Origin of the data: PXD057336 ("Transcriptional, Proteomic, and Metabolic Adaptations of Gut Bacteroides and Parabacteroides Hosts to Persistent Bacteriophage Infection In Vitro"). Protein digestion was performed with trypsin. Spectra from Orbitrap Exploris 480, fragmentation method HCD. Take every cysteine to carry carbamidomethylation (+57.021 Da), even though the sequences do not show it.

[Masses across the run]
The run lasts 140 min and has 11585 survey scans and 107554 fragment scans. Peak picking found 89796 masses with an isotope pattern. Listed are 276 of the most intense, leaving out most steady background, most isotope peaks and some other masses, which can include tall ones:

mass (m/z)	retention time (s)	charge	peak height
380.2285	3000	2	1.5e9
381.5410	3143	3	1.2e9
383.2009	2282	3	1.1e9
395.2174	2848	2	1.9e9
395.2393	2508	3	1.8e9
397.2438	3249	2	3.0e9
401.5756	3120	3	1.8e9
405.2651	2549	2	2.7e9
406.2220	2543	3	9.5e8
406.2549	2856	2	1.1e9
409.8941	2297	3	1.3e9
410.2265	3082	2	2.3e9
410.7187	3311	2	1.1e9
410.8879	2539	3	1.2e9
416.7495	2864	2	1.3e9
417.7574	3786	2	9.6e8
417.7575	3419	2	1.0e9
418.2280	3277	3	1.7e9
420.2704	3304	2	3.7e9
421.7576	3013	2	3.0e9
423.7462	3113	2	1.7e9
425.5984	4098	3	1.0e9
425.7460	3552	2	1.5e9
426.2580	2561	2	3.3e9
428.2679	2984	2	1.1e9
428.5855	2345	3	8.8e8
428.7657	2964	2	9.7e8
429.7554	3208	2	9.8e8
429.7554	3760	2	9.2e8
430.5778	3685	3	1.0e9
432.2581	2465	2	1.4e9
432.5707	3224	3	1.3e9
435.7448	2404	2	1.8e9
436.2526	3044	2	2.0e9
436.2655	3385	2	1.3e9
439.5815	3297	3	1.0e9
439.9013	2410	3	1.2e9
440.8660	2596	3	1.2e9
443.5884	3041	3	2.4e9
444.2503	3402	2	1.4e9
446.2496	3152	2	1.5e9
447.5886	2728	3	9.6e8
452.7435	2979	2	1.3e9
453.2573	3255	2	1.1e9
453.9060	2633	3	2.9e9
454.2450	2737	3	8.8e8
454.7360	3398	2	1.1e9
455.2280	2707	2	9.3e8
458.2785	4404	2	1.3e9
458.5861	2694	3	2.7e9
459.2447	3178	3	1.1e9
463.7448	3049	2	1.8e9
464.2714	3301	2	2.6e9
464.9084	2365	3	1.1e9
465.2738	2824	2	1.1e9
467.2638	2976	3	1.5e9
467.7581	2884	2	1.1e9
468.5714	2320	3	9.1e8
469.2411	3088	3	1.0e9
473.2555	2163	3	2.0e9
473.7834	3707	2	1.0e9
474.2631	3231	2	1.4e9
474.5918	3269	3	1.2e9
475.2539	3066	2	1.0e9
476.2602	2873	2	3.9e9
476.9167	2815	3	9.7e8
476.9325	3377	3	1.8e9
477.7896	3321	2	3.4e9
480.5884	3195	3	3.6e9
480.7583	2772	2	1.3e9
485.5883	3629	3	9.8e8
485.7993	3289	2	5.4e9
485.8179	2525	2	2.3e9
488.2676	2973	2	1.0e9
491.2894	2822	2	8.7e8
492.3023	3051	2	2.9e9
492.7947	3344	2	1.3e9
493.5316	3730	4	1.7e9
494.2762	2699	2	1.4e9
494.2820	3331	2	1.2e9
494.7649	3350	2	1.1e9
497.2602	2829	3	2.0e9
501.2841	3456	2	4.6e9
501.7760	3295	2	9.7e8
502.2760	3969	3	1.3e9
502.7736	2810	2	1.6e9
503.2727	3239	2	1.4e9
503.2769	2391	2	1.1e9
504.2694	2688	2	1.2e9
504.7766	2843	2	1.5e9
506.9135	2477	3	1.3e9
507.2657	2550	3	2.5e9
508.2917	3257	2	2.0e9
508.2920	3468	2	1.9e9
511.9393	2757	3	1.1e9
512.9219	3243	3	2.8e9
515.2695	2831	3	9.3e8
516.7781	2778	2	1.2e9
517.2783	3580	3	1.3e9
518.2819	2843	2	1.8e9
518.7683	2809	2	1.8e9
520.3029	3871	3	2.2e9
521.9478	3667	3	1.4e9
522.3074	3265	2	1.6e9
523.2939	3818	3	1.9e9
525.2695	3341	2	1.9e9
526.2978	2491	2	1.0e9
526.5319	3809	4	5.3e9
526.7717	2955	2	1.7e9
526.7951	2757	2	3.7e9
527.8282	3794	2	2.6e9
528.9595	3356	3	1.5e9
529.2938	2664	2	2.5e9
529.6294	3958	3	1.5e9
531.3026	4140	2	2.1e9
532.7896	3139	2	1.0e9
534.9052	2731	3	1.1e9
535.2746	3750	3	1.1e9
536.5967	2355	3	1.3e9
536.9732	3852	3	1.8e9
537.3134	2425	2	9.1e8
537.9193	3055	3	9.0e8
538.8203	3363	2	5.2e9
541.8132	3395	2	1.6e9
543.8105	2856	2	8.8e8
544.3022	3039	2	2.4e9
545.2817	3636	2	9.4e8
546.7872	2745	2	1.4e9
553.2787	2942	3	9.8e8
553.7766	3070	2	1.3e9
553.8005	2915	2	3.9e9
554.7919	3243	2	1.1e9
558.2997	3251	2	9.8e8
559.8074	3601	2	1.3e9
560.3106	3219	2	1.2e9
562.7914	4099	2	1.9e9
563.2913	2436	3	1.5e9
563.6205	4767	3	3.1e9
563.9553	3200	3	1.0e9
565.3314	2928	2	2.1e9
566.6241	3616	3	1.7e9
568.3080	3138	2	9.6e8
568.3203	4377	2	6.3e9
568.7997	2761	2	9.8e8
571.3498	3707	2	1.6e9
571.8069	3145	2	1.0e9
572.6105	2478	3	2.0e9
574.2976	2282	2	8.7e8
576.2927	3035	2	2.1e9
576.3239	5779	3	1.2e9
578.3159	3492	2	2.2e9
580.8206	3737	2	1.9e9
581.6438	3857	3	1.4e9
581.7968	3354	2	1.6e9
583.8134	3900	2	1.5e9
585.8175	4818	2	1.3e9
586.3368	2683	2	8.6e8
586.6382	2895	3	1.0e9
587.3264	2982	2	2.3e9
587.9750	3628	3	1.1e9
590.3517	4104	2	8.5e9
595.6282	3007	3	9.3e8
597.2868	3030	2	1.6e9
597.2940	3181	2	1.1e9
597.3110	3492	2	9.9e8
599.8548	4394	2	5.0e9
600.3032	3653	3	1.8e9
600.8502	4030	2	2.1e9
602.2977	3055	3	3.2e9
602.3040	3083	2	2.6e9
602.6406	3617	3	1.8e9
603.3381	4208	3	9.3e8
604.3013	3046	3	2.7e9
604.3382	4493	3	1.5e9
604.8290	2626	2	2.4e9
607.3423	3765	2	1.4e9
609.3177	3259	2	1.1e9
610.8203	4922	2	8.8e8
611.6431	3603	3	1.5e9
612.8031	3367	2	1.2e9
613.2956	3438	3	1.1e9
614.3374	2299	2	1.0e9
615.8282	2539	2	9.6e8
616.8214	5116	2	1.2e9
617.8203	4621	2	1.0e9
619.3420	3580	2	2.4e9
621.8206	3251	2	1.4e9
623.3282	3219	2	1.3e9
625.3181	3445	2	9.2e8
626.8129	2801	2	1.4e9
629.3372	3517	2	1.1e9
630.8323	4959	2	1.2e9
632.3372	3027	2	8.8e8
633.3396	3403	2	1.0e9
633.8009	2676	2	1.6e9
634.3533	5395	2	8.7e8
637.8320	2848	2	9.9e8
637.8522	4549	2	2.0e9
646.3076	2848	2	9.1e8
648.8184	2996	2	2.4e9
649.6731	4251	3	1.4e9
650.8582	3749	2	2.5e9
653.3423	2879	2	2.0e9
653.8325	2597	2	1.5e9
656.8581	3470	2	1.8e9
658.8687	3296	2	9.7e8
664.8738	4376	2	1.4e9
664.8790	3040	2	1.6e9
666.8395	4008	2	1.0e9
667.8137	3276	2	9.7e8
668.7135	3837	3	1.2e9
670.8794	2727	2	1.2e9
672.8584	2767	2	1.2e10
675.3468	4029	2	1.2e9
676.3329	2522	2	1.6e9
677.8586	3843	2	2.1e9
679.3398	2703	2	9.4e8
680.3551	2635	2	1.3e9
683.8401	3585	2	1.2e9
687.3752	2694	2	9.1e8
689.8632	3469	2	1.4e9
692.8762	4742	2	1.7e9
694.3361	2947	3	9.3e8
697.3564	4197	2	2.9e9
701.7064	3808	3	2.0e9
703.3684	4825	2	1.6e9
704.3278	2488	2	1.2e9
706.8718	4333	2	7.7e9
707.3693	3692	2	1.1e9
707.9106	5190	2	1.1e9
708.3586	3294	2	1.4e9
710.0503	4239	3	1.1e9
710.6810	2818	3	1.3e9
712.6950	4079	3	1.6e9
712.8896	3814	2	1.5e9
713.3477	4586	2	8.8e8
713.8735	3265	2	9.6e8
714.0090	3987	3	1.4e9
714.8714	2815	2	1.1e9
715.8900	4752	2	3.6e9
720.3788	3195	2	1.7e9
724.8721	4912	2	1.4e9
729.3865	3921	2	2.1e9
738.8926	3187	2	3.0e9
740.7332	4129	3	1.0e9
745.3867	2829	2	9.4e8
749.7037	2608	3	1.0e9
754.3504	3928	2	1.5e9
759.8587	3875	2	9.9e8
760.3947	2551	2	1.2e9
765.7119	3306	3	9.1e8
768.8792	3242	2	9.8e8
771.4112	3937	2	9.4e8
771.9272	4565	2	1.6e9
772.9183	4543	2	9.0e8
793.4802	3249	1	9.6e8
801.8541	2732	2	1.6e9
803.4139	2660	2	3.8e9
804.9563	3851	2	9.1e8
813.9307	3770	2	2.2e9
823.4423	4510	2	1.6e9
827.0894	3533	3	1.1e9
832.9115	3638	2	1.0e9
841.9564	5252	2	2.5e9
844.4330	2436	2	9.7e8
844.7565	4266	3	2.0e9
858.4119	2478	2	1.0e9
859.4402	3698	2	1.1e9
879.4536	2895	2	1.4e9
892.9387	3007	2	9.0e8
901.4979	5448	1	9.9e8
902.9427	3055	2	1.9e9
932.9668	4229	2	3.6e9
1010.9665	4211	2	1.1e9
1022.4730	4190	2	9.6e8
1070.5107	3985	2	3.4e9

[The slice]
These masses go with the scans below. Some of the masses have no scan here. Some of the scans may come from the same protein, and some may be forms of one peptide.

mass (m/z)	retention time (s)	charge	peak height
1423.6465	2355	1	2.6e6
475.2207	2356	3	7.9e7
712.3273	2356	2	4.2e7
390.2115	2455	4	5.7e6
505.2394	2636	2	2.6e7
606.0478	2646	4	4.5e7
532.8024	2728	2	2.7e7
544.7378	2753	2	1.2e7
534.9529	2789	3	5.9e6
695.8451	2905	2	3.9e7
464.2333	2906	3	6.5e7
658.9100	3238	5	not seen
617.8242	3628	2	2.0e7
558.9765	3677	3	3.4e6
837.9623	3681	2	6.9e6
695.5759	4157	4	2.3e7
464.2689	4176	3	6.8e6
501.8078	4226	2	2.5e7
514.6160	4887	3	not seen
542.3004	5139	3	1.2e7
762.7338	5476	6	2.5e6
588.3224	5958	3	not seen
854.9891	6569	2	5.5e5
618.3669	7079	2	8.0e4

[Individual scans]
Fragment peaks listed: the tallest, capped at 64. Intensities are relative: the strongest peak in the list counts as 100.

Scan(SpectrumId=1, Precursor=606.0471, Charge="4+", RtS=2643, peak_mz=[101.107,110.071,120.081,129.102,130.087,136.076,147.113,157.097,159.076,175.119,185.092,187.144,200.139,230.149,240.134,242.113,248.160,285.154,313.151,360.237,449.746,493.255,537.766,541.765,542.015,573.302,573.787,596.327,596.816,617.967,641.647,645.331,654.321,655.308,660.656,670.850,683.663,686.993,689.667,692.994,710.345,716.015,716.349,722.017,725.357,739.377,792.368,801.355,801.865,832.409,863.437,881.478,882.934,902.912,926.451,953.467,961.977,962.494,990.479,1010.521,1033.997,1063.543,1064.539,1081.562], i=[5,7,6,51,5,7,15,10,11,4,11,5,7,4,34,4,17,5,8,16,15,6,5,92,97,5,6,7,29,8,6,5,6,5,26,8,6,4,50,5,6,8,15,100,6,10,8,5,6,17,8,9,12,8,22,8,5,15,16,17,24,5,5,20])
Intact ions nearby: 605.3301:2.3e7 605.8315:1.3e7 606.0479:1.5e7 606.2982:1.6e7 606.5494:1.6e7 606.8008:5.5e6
Ions assigned: -
Interpretation: unassigned

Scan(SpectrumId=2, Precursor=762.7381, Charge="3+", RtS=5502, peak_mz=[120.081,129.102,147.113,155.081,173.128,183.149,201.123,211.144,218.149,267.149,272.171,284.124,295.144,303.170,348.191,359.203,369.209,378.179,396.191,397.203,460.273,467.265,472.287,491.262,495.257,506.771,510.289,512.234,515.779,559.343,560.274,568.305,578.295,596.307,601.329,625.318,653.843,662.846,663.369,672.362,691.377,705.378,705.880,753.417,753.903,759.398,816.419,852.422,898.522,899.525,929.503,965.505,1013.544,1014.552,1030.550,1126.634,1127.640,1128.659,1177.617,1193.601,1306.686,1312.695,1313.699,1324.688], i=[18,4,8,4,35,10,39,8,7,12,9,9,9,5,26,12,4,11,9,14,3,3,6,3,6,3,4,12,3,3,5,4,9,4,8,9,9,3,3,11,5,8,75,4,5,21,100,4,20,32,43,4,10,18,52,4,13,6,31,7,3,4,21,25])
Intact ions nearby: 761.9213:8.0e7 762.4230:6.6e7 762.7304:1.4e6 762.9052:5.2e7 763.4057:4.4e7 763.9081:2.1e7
Ions assigned: -
Interpretation: unassigned
Several fragments fit a peptide of similar m/z: TVFFTIGSAELSPR, 2+, precursor 762.91. Ions: 201.123: b2; 272.171: y2; 348.191: b3; 359.203: y3; 472.287: y4; 495.257: b4; 596.307: b5; 601.329: y5; 759.398: y7; 816.419: y8; 929.503: y9; 1030.550: y10; 1177.617: y11; 1324.688: y12

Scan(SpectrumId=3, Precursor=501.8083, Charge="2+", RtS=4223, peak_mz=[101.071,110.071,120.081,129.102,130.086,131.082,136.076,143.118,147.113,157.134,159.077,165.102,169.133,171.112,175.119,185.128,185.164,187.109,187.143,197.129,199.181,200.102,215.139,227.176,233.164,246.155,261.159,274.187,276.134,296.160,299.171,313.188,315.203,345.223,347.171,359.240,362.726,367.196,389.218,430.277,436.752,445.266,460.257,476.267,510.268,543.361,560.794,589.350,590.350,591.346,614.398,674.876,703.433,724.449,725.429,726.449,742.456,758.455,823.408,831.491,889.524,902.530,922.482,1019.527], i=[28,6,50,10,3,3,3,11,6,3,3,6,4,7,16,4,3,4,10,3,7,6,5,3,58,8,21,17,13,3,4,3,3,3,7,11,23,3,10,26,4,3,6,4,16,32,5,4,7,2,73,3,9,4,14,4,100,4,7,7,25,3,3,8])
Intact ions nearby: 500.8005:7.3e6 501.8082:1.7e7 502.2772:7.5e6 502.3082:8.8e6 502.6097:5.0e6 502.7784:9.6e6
Ions assigned: 101.071: imm Q; 120.081: imm F; 157.134: int(AL-CO); 175.119: y1; 185.128: int(AL); 200.102: int(QA); 233.164: a2; 246.155: y2; 261.159: b2; 276.134: int(FQ); 313.188: int(QAL); 347.171: int(FQA); 359.240: y3; 389.218: b3; 430.277: y4; 436.752: y8-NH3²⁺; 445.266: y8²⁺; 460.257: b4; 543.361: y5; 614.398: y6; 725.429: y7-NH3; 742.456: y7; 889.524: y8
Interpretation: IFQALAIAR
Estimated confidence: 0.99
Apparently also in the isolation window: VAQLIMGLR, 2+, precursor 500.80. Ions: 171.112: b2; 299.171: b3; 345.223: y3; 476.267: y4; 589.350: y5

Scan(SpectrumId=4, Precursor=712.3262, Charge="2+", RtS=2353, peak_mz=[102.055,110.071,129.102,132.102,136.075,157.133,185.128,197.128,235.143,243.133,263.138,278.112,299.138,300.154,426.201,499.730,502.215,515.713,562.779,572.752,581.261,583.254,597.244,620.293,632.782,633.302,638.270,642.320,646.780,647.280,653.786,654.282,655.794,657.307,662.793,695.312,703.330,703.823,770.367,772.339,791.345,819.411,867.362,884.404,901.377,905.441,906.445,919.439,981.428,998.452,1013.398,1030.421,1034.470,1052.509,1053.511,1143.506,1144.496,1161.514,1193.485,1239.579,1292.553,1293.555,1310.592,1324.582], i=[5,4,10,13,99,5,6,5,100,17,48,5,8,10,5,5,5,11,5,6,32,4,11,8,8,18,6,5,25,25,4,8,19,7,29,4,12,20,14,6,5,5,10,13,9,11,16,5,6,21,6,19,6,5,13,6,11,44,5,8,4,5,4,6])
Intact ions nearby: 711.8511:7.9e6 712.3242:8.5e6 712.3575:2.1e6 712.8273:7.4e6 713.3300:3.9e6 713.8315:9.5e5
Ions assigned: 102.055: imm E; 110.071: imm H; 132.102: y1; 136.075: imm Y; 235.143: a2; 243.133: y2-H2O; 263.138: b2; 278.112: int(YN); 426.201: b3; 499.730: y8²⁺; 502.215: int(KDEE); 572.752: y9-NH3²⁺; 581.261: y9²⁺; 633.302: y5; 638.270: b10-NH3²⁺; 646.780: b10²⁺; 647.280: b10²⁺ 13C; 653.786: y10-H2O²⁺; 654.282: b5; 662.793: y10²⁺; 770.367: y6; 791.345: b6; 884.404: y7; 919.439: b7; 981.428: y8-NH3; 998.452: y8; 1034.470: b8; 1143.506: y9-H2O; 1144.496: y9-NH3; 1161.514: y9; 1292.553: b10; 1293.555: b10 13C; 1324.582: y10
Interpretation: VYYNNHKDEEI
Estimated confidence: 0.99

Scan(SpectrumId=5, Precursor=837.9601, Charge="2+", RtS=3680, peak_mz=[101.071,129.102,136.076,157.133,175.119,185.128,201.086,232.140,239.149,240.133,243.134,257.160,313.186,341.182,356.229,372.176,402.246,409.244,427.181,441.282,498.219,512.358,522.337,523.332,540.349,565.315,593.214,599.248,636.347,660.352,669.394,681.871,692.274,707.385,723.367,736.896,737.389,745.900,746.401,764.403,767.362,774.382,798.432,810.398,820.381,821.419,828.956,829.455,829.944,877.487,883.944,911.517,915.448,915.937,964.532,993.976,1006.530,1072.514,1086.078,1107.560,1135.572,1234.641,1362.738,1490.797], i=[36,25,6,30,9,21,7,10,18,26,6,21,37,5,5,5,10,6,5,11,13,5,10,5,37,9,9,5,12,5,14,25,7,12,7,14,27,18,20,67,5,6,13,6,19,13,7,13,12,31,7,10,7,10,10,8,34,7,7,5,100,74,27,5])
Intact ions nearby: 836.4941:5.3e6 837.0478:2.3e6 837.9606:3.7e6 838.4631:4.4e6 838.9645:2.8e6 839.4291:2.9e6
Ions assigned: 101.071: imm Q; 136.076: imm Y; 157.133: a2; 175.119: y1; 185.128: b2; 232.140: y2; 243.134: int(EI); 257.160: int(QK); 313.186: b3; 356.229: int(QKV); 372.176: int(EEI); 402.246: y4; 441.282: b4; 512.358: a5; 522.337: b5-H2O; 540.349: b5; 636.347: y6; 669.394: b6; 681.871: y13²⁺; 707.385: y7; 736.896: y14-H2O²⁺; 737.389: y14-NH3²⁺; 745.900: y14²⁺; 746.401: y14²⁺ 13C; 764.403: y8; 798.432: b7; 828.956: parent-H2O²⁺; 829.455: parent-NH3²⁺; 877.487: y9; 911.517: b8; 1006.530: y10; 1135.572: y11; 1234.641: y12; 1362.738: y13; 1490.797: y14
Interpretation: AIQKVEEIGAAYGIGR
Estimated confidence: 0.99

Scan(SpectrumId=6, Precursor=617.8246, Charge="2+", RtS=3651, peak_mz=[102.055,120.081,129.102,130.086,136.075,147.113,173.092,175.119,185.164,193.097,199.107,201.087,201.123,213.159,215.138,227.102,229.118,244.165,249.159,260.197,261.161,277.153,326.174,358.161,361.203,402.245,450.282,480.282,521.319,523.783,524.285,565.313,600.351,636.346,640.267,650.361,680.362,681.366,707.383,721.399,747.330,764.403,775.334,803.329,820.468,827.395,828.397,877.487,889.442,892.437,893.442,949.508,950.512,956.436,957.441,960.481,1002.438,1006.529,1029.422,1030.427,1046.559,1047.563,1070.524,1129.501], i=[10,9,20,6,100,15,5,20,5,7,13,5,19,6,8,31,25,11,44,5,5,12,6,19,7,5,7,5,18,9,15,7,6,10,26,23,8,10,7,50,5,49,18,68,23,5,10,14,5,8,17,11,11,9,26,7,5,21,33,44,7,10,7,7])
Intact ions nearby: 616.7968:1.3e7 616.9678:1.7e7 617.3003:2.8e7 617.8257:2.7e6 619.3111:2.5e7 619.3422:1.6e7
Against scan 5, the neutral mass is about 440.27 Da lighter. Recurring here: scan 5's y1, y4, y6, y7, y8, y9 and y10. Shifted by that mass: scan 5's b6 to 229.118 (b2 here), b7 to 358.161 (b3 here).
Ions assigned: 102.055: imm E; 136.075: imm Y; 175.119: y1; 201.123: a2; 229.118: b2; 358.161: b3; 402.245: y4; 565.313: y5; 636.346: y6; 707.383: y7; 764.403: y8; 877.487: y9; 1006.529: y10
Interpretation: VEEIGAAYGIGR
Estimated confidence: 0.99
Apparently also in the isolation window: YLEM[Oxidation]AEGYIK, 2+, precursor 616.80. Ions: 147.113: y1; 260.197: y2; 277.153: b2; 480.282: y4; 680.362: y6; 827.395: y7; 956.436: y8

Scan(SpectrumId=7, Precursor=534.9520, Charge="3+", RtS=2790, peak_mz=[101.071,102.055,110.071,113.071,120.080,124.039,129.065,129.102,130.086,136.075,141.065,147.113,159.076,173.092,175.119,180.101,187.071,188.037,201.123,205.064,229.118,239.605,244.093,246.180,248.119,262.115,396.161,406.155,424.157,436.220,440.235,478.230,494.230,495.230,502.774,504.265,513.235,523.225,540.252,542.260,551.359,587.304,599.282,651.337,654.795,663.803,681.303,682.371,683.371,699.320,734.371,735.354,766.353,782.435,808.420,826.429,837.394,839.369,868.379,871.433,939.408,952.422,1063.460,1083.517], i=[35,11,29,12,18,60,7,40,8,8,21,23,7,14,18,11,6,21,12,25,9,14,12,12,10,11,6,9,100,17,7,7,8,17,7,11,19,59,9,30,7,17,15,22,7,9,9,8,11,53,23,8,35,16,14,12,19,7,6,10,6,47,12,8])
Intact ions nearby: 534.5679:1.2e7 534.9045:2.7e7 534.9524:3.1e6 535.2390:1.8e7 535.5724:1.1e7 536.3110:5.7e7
Ions assigned: 102.055: imm E; 110.071: imm H; 129.102: y1-H2O; 130.086: y1-NH3; 136.075: imm Y; 147.113: y1; 551.359: y4; 868.379: b8; 939.408: b9
Interpretation: TSEHLNDAALLYKK
Estimated confidence: 0.90
Apparently also in the isolation window: GM[Oxidation]AENPDHFFQHR, 3+, precursor 534.57. Ions: 175.119: y1; 205.064: b2; 440.235: y3; 587.304: y4; 734.371: y5; 871.433: y6; 1083.517: y8

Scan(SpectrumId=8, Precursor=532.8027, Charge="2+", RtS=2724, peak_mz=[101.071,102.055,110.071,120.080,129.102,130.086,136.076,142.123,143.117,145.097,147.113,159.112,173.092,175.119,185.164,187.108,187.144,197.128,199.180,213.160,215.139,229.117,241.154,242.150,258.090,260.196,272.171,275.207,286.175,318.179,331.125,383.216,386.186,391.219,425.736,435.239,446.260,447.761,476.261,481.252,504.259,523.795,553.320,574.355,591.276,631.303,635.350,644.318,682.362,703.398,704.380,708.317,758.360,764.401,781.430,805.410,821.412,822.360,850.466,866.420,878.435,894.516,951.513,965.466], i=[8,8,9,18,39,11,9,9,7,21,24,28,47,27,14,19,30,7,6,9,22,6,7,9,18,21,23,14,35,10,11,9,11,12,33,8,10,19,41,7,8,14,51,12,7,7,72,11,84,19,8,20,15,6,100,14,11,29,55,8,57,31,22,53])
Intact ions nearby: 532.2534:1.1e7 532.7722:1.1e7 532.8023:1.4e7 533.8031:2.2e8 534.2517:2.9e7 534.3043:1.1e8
Ions assigned: 102.055: imm E; 120.080: imm F; 129.102: y1-H2O; 130.086: y1-NH3; 147.113: y1; 187.144: a2; 197.128: b2-H2O; 215.139: b2; 260.196: y2; 425.736: y7²⁺; 446.260: y4; 476.261: y8²⁺; 523.795: parent-H2O²⁺; 574.355: y5; 703.398: y6; 805.410: b7; 850.466: y7; 951.513: y8
Interpretation: LTFEKGELK
Estimated confidence: 0.99
Apparently also in the isolation window: AGLNGM[Oxidation]TMPR, 2+, precursor 532.25. Ions: 175.119: y1; 242.150: b3; 272.171: y2; 504.259: y4; 708.317: y6; 822.360: y7

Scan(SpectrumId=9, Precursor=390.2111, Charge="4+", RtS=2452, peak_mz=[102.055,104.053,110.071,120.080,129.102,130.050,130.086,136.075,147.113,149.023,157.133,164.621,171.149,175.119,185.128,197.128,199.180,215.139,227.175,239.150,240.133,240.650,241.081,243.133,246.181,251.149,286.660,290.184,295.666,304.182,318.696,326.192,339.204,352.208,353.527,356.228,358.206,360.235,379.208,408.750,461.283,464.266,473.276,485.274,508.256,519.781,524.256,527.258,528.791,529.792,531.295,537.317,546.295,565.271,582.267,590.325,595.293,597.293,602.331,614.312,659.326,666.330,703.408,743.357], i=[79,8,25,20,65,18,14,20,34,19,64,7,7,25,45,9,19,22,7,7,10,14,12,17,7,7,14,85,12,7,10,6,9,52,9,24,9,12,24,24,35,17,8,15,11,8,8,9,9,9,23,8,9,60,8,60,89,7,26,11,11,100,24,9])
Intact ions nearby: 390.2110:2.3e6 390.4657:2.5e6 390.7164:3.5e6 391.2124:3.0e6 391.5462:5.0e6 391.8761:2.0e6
Ions assigned: -
Interpretation: no reliable match

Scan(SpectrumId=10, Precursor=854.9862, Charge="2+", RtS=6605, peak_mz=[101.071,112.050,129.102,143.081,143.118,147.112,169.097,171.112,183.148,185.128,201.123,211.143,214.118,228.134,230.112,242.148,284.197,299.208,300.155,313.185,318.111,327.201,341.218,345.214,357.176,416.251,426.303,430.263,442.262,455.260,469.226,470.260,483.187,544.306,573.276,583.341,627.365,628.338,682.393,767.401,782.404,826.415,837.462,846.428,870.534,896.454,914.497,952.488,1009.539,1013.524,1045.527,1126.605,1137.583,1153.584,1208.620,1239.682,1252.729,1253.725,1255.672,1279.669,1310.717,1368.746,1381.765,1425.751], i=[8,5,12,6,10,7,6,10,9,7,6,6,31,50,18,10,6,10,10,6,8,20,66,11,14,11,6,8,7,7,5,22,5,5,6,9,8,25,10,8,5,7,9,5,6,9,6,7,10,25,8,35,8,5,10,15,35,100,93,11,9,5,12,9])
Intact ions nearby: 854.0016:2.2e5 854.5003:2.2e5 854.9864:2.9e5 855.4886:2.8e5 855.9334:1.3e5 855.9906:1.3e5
Ions assigned: 101.071: imm Q; 129.102: y1-H2O; 147.112: y1; 228.134: b2; 341.218: b3; 357.176: int(EIN); 430.263: y4; 544.306: y5; 628.338: y11²⁺; 914.497: y8; 1045.527: y9; 1255.672: y11; 1368.746: y12
Interpretation: LNLLPLMQEINPSVK
Estimated confidence: 0.99
Apparently also in the isolation window: AAALQPGEVLLLENLR, 2+, precursor 854.00. Ions: 143.081: b2; 214.118: b3; 327.201: b4; 455.260: b5; 870.534: y7; 1252.729: y11

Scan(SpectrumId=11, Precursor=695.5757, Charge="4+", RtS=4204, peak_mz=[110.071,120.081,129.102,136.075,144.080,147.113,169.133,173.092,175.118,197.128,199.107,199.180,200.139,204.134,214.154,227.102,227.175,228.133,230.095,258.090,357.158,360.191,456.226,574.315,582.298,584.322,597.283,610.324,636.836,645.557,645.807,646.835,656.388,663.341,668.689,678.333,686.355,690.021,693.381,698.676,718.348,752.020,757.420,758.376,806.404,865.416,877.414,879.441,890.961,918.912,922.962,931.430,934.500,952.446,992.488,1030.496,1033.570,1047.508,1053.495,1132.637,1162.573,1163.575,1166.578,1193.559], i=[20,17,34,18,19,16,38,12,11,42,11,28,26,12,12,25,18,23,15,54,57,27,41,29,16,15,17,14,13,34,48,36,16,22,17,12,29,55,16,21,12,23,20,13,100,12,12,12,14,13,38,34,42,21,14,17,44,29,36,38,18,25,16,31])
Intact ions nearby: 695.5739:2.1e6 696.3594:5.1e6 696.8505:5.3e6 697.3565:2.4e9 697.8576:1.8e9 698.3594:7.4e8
Ions assigned: -
Interpretation: no peptide assigned

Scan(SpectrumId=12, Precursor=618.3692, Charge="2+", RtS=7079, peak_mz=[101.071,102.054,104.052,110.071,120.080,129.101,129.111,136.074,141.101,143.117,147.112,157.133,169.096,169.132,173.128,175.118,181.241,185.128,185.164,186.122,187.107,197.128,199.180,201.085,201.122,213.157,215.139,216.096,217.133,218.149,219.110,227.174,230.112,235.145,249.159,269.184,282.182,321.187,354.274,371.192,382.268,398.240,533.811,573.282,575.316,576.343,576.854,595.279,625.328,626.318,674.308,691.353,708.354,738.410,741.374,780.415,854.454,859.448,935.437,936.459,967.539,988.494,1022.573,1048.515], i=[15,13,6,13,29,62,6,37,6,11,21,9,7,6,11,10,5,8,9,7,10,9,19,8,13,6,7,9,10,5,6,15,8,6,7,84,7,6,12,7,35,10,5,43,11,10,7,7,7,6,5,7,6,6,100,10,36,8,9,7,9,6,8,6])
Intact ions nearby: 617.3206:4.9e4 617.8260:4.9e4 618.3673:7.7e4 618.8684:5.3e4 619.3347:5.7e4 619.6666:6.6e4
Ions assigned: 102.054: imm E; 129.101: y1-H2O; 147.112: y1; 269.184: b2; 282.182: int(LPA); 354.274: a3; 371.192: y7²⁺; 382.268: b3; 573.282: y5; 741.374: y7; 854.454: y8; 967.539: y9
Interpretation: [Acetyl]-LLILPAPAEEK
Estimated confidence: 0.50
Runners-up: something else - 0.50

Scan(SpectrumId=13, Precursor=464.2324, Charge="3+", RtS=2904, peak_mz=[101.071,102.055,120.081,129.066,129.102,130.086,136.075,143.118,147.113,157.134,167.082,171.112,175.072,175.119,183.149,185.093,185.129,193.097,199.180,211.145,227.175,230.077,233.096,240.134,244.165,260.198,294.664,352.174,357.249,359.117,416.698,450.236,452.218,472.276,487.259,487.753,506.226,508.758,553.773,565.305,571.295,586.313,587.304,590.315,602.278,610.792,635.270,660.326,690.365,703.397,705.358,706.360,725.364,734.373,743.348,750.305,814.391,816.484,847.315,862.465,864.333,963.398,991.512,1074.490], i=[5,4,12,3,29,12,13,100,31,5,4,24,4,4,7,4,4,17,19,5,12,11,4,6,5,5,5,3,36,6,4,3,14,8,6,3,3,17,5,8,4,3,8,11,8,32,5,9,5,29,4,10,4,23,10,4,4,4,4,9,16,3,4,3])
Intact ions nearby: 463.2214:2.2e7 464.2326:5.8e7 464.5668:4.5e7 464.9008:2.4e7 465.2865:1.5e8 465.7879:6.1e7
Ions assigned: 102.055: imm E; 120.081: imm F; 129.102: y1-H2O; 130.086: y1-NH3; 143.118: a2; 147.113: y1; 171.112: b2; 183.149: int(PI-CO); 211.145: int(PI); 230.077: int(ND); 260.198: y2; 357.249: y3; 359.117: int(NDE); 472.276: y4; 506.226: int(KFDD); 553.773: y9²⁺; 587.304: y5; 602.278: y10-NH3²⁺; 610.792: y10²⁺; 660.326: y11²⁺; 734.373: y6; 862.465: y7; 991.512: y8
Interpretation: AVNDEKFDDPIK
Estimated confidence: 0.99

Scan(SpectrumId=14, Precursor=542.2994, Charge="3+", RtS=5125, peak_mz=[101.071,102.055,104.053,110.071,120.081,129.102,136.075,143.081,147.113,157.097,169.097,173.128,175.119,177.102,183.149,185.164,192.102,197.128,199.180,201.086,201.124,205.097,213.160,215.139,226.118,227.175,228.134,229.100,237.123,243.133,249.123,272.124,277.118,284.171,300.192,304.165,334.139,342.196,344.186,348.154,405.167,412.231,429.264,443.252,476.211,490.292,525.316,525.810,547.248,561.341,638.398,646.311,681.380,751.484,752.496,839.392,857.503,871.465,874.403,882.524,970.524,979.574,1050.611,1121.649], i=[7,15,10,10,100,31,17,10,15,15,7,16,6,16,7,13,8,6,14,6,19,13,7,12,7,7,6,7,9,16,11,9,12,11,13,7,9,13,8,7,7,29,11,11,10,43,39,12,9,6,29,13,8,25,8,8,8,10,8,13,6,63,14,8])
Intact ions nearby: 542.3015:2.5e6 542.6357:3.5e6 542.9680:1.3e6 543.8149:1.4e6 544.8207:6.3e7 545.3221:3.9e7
Ions assigned: 102.055: imm E; 104.053: imm M; 110.071: imm H; 120.081: imm F; 129.102: a2; 143.081: int(AA); 147.113: y1; 157.097: b2; 169.097: int(AP); 177.102: int(GF-CO); 199.180: int(LI-CO); 201.086: int(EA); 205.097: int(GF); 227.175: int(LI); 229.100: int(PM); 249.123: int(FE-CO); 272.124: int(EAA); 277.118: int(FE); 284.171: y2; 304.165: b3; 334.139: int(GFE); 348.154: int(FEA); 412.231: y4; 490.292: y9²⁺; 525.316: y5; 525.810: y10²⁺; 638.398: y6; 646.311: b7; 751.484: y7; 874.403: b9; 882.524: y8; 979.574: y9; 1050.611: y10; 1121.649: y11
Interpretation: VGFEAAAPMLIIGAHK
Estimated confidence: 0.99

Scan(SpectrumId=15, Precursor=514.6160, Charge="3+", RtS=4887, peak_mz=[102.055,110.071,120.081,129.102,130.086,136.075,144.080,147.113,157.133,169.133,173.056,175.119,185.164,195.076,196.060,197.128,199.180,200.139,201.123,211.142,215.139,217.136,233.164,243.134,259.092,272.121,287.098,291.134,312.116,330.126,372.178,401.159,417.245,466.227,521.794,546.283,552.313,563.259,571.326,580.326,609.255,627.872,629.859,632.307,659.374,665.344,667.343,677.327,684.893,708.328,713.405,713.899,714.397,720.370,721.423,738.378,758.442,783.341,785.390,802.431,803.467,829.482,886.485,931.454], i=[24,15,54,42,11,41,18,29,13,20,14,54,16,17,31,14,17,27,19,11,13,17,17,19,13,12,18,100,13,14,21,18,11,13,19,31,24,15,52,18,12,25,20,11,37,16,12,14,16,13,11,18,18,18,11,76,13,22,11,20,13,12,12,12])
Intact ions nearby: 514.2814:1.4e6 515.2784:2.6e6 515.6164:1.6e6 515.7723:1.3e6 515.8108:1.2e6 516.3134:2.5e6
Ions assigned: 173.056: b2; 175.119: y1; 287.098: b3; 521.794: y8²⁺; 563.259: y4; 571.326: y9²⁺; 627.872: y10²⁺; 684.893: y11²⁺; 713.405: y12²⁺; 886.485: y7
Interpretation: N[Deamidated]GNIVRPLLCLDR picked at isotope +1
Estimated confidence: 0.90

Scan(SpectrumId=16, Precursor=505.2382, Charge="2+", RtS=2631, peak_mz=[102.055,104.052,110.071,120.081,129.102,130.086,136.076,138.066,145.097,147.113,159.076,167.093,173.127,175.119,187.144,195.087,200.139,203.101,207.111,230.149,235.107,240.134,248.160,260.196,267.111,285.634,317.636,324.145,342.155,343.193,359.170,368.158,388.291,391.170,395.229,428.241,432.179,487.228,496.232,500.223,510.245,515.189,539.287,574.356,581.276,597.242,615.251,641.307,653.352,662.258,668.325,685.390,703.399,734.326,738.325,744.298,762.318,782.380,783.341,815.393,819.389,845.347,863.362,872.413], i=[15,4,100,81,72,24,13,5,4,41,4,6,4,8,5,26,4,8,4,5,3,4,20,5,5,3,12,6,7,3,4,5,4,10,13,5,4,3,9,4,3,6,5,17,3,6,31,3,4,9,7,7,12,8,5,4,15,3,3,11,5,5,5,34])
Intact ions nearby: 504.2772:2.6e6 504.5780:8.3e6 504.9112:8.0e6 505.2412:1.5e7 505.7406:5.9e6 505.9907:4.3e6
Ions assigned: 110.071: imm H; 120.081: imm F; 129.102: y1-H2O; 130.086: y1-NH3; 147.113: y1; 159.076: int(SA); 167.093: a2; 195.087: b2; 207.111: int(FS-CO); 230.149: y2-H2O; 235.107: int(FS); 248.160: y2; 324.145: b3-H2O; 342.155: b3; 395.229: y3; 496.232: parent-H2O²⁺; 500.223: b5; 597.242: b6-H2O; 615.251: b6; 668.325: y6; 734.326: a7; 762.318: b7; 815.393: y7; 863.362: b8; 872.413: y8
Interpretation: HGFSADFTK
Estimated confidence: 0.99
Apparently also in the isolation window: TEHM[Oxidation]FFEGEKIK, 3+, precursor 504.58. Ions: 260.196: y2; 368.158: b3; 388.291: y3; 515.189: b4; 574.356: y5; 662.258: b5; 703.399: y6

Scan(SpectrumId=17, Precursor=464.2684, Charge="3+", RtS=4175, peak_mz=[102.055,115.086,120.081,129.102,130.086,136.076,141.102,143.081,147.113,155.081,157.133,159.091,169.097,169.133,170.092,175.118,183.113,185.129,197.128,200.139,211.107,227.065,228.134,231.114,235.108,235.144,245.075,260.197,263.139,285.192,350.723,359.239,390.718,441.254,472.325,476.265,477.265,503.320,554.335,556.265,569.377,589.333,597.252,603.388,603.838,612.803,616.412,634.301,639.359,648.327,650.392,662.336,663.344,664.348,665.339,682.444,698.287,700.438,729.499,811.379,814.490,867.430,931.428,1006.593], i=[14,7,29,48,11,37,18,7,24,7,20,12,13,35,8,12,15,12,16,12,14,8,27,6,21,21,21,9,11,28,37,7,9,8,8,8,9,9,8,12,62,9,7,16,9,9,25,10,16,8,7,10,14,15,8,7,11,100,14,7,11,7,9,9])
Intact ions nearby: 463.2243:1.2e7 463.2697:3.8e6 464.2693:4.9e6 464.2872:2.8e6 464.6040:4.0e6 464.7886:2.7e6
Ions assigned: 102.055: imm E; 129.102: y1-H2O; 130.086: y1-NH3; 136.076: imm Y; 147.113: y1; 157.133: a2; 185.129: b2; 260.197: y2; 503.320: y4; 603.838: y10²⁺; 639.359: y11²⁺; 1006.593: y8
Interpretation: IAAENYILDKLK
Estimated confidence: 0.99

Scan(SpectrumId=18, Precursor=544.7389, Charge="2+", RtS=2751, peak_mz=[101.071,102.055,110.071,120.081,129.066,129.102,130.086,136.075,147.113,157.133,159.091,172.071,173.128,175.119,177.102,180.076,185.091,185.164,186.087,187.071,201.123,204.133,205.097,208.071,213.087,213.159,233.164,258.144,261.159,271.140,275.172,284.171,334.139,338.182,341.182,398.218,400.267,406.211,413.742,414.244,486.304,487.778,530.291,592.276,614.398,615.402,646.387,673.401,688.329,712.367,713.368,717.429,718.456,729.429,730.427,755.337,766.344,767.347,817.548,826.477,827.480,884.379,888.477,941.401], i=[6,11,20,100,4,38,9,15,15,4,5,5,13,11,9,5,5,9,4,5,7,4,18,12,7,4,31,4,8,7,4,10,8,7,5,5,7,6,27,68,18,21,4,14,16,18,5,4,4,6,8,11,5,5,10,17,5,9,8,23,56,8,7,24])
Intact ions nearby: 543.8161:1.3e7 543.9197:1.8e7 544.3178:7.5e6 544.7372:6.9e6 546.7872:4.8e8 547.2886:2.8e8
Ions assigned: 101.071: imm Q; 102.055: imm E; 120.081: imm F; 129.102: y1-H2O; 130.086: y1-NH3; 136.075: imm Y; 147.113: y1; 177.102: a2; 205.097: b2; 258.144: y2-NH3; 275.172: y2; 334.139: b3; 406.211: y3; 592.276: y5; 755.337: y6; 884.379: y7; 941.401: y8
Interpretation: FGEYGEMQK
Estimated confidence: 0.99
Apparently also in the isolation window: IFPDKPITR, 2+, precursor 543.82. Ions: 175.119: y1; 261.159: b2; 486.304: y4; 614.398: y5; 729.429: y6; 826.477: y7

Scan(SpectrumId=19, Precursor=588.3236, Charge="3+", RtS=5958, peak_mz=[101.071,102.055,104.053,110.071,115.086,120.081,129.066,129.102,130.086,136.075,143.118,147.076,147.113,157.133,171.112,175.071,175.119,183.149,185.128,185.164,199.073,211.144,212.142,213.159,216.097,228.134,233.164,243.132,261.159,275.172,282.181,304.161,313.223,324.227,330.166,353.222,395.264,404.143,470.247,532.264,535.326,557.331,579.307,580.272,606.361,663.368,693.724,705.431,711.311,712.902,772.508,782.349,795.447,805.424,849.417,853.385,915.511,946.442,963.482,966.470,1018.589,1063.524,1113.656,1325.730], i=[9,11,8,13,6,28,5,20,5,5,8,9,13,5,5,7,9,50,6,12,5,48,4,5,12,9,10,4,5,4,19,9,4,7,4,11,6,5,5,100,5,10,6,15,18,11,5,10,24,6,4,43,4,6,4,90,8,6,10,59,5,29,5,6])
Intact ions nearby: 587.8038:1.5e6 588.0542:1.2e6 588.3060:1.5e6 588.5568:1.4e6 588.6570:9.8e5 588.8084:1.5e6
Ions assigned: -
Interpretation: none found

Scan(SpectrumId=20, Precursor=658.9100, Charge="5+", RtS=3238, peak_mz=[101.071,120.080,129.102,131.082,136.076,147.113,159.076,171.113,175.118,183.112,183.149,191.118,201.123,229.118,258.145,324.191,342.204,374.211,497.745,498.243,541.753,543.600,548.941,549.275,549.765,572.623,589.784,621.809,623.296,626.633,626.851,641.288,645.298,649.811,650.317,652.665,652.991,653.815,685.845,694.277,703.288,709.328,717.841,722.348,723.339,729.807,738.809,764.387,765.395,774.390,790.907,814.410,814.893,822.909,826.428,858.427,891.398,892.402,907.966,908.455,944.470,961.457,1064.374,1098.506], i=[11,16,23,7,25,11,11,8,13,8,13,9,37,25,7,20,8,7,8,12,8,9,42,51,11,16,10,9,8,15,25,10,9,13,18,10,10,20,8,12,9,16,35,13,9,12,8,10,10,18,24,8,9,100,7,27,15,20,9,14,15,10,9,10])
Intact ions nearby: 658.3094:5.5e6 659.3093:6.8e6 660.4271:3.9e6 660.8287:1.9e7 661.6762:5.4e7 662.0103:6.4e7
Ions assigned: -
Interpretation: unassigned

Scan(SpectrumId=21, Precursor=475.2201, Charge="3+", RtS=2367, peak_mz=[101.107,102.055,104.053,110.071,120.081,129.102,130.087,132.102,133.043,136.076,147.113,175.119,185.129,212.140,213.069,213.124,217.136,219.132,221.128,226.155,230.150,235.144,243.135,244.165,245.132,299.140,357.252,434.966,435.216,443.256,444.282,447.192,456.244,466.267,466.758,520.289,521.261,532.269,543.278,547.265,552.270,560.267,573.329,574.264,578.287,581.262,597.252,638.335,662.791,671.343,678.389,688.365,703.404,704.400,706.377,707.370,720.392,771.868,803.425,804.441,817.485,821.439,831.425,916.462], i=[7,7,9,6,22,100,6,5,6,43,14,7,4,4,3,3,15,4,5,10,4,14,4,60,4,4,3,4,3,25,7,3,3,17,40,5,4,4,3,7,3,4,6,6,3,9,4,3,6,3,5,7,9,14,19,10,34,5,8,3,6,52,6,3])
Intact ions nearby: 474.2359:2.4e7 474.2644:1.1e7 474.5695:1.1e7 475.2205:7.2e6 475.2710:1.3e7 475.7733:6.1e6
The same neutral mass as scan 4, at another charge and at about the same time. The peaks in common include scan 4's y1, y9²⁺ and y10²⁺.
Ions assigned: 101.107: imm K; 102.055: imm E; 110.071: imm H; 132.102: y1; 136.076: imm Y; 235.144: a2; 243.135: y2-H2O; 245.132: b2-H2O; 581.262: y9²⁺; 662.791: y10²⁺
Interpretation: VYYNNHKDEEI
Estimated confidence: 0.90
Apparently also in the isolation window: KTFESLPK, 2+, precursor 475.27. Ions: 147.113: y1; 230.150: b2; 244.165: y2; 357.252: y3; 444.282: y4; 573.329: y5; 706.377: b6; 720.392: y6; 803.425: b7; 821.439: y7

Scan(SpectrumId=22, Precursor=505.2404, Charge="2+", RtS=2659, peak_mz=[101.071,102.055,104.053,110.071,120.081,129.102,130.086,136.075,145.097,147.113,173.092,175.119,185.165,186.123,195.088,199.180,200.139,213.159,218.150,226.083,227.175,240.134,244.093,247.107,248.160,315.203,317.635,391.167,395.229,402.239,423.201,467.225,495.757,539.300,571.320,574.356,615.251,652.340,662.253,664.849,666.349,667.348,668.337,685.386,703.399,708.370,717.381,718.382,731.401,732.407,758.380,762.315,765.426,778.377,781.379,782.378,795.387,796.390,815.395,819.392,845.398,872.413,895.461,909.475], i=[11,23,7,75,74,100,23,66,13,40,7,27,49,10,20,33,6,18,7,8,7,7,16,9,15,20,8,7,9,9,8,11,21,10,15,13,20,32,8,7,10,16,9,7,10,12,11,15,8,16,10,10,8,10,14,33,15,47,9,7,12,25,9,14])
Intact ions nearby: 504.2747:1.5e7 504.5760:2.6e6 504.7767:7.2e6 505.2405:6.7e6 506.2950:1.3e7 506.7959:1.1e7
Same precursor as scan 16 and at about the same time. Recurring here: scan 16's b2, b6, b7, y1, y2, y3, y7 and y8.
Ions assigned: 110.071: imm H; 120.081: imm F; 129.102: y1-H2O; 130.086: y1-NH3; 147.113: y1; 195.088: b2; 248.160: y2; 395.229: y3; 615.251: b6; 762.315: b7; 815.395: y7; 872.413: y8
Interpretation: HGFSADFTK
Estimated confidence: 0.99

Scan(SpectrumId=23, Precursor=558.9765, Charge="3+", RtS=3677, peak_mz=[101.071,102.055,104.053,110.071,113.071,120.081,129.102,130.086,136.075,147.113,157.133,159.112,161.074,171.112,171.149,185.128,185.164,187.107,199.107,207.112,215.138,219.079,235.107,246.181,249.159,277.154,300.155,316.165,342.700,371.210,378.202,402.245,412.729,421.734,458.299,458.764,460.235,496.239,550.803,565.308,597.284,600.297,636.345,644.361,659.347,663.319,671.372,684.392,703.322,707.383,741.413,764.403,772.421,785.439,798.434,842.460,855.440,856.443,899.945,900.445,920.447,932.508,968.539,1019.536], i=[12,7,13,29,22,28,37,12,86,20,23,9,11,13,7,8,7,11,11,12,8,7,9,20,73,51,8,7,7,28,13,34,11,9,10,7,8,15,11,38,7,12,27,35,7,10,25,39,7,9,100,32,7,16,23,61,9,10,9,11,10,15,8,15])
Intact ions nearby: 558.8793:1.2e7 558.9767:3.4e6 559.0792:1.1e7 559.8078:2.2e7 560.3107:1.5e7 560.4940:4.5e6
The same neutral mass as scan 5, at another charge and at about the same time. Recurring here: that scan's b2, b7, y4, y6, y7 and y8.
Ions assigned: 101.071: imm Q; 102.055: imm E; 136.075: imm Y; 157.133: a2; 185.128: b2; 300.155: int(EIG); 402.245: y4; 565.308: y5; 636.345: y6; 707.383: y7; 764.403: y8; 798.434: b7; 968.539: b9
Interpretation: AIQKVEEIGAAYGIGR
Estimated confidence: 0.90
Apparently also in the isolation window: YLTPPSVDVK, 2+, precursor 559.81. Ions: 147.113: y1; 246.181: y2; 277.154: b2; 378.202: b3; 644.361: y6; 741.413: y7; 842.460: y8

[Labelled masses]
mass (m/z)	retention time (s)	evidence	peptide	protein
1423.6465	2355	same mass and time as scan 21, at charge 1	VYYNNHKDEEI	argininosuccinate synthase (A0A139LPN3)
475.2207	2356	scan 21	VYYNNHKDEEI	argininosuccinate synthase (A0A139LPN3)
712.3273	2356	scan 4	VYYNNHKDEEI	argininosuccinate synthase (A0A139LPN3)
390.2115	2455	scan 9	unlabelled	-
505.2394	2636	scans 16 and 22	HGFSADFTK	argininosuccinate synthase (A0A139LPN3)
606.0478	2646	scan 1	unlabelled	-
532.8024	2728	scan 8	LTFEKGELK	argininosuccinate synthase (A0A139LPN3)
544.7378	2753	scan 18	FGEYGEMQK	argininosuccinate synthase (A0A139LPN3)
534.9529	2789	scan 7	TSEHLNDAALLYKK	tilS
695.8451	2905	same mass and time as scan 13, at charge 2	AVNDEKFDDPIK	argininosuccinate synthase (A0A139LPN3)
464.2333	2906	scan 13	AVNDEKFDDPIK	argininosuccinate synthase (A0A139LPN3)
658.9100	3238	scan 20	unlabelled	-
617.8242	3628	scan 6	VEEIGAAYGIGR	argininosuccinate synthase (A0A139LPN3)
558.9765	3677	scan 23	AIQKVEEIGAAYGIGR	argininosuccinate synthase (A0A139LPN3)
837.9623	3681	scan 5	AIQKVEEIGAAYGIGR	argininosuccinate synthase (A0A139LPN3)
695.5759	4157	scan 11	unlabelled	-
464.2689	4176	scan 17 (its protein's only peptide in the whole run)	IAAENYILDKLK	dTDP-glucose 4,6-dehydratase (A0A6N2RPX8) (rests on one peptide)
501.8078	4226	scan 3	IFQALAIAR	argininosuccinate synthase (A0A139LPN3)
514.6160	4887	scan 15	N[Deamidated]GNIVRPLLCLDR picked at isotope +1	tilS
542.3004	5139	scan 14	VGFEAAAPMLIIGAHK	argininosuccinate synthase (A0A139LPN3)
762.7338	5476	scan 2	unlabelled	-
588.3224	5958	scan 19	unlabelled	-
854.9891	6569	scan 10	LNLLPLMQEINPSVK	tilS
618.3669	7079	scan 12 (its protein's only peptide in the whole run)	[Acetyl]-LLILPAPAEEK (uncertain)	hsp10, if the peptide is right (rests on one peptide)

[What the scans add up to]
- Scans 3, 4, 5, 6, 8, 13, 14, 16, 18, 21, 22 and 23: 9 peptides of argininosuccinate synthase (HMPREF2531_01435, A0A139LPN3, Bacteroides intestinalis). These scans cover residues 99-107, 165-173, 218-254, 269-284, 363-371 and 391-401 of its 401 residues.
- Scans 7, 10 and 15: 3 peptides of tRNA(Ile)-lysidine synthase (tilS, A0A3E4I4R6, Bacteroides intestinalis). These scans cover residues 153-165, 197-211 and 217-230 of its 443 residues.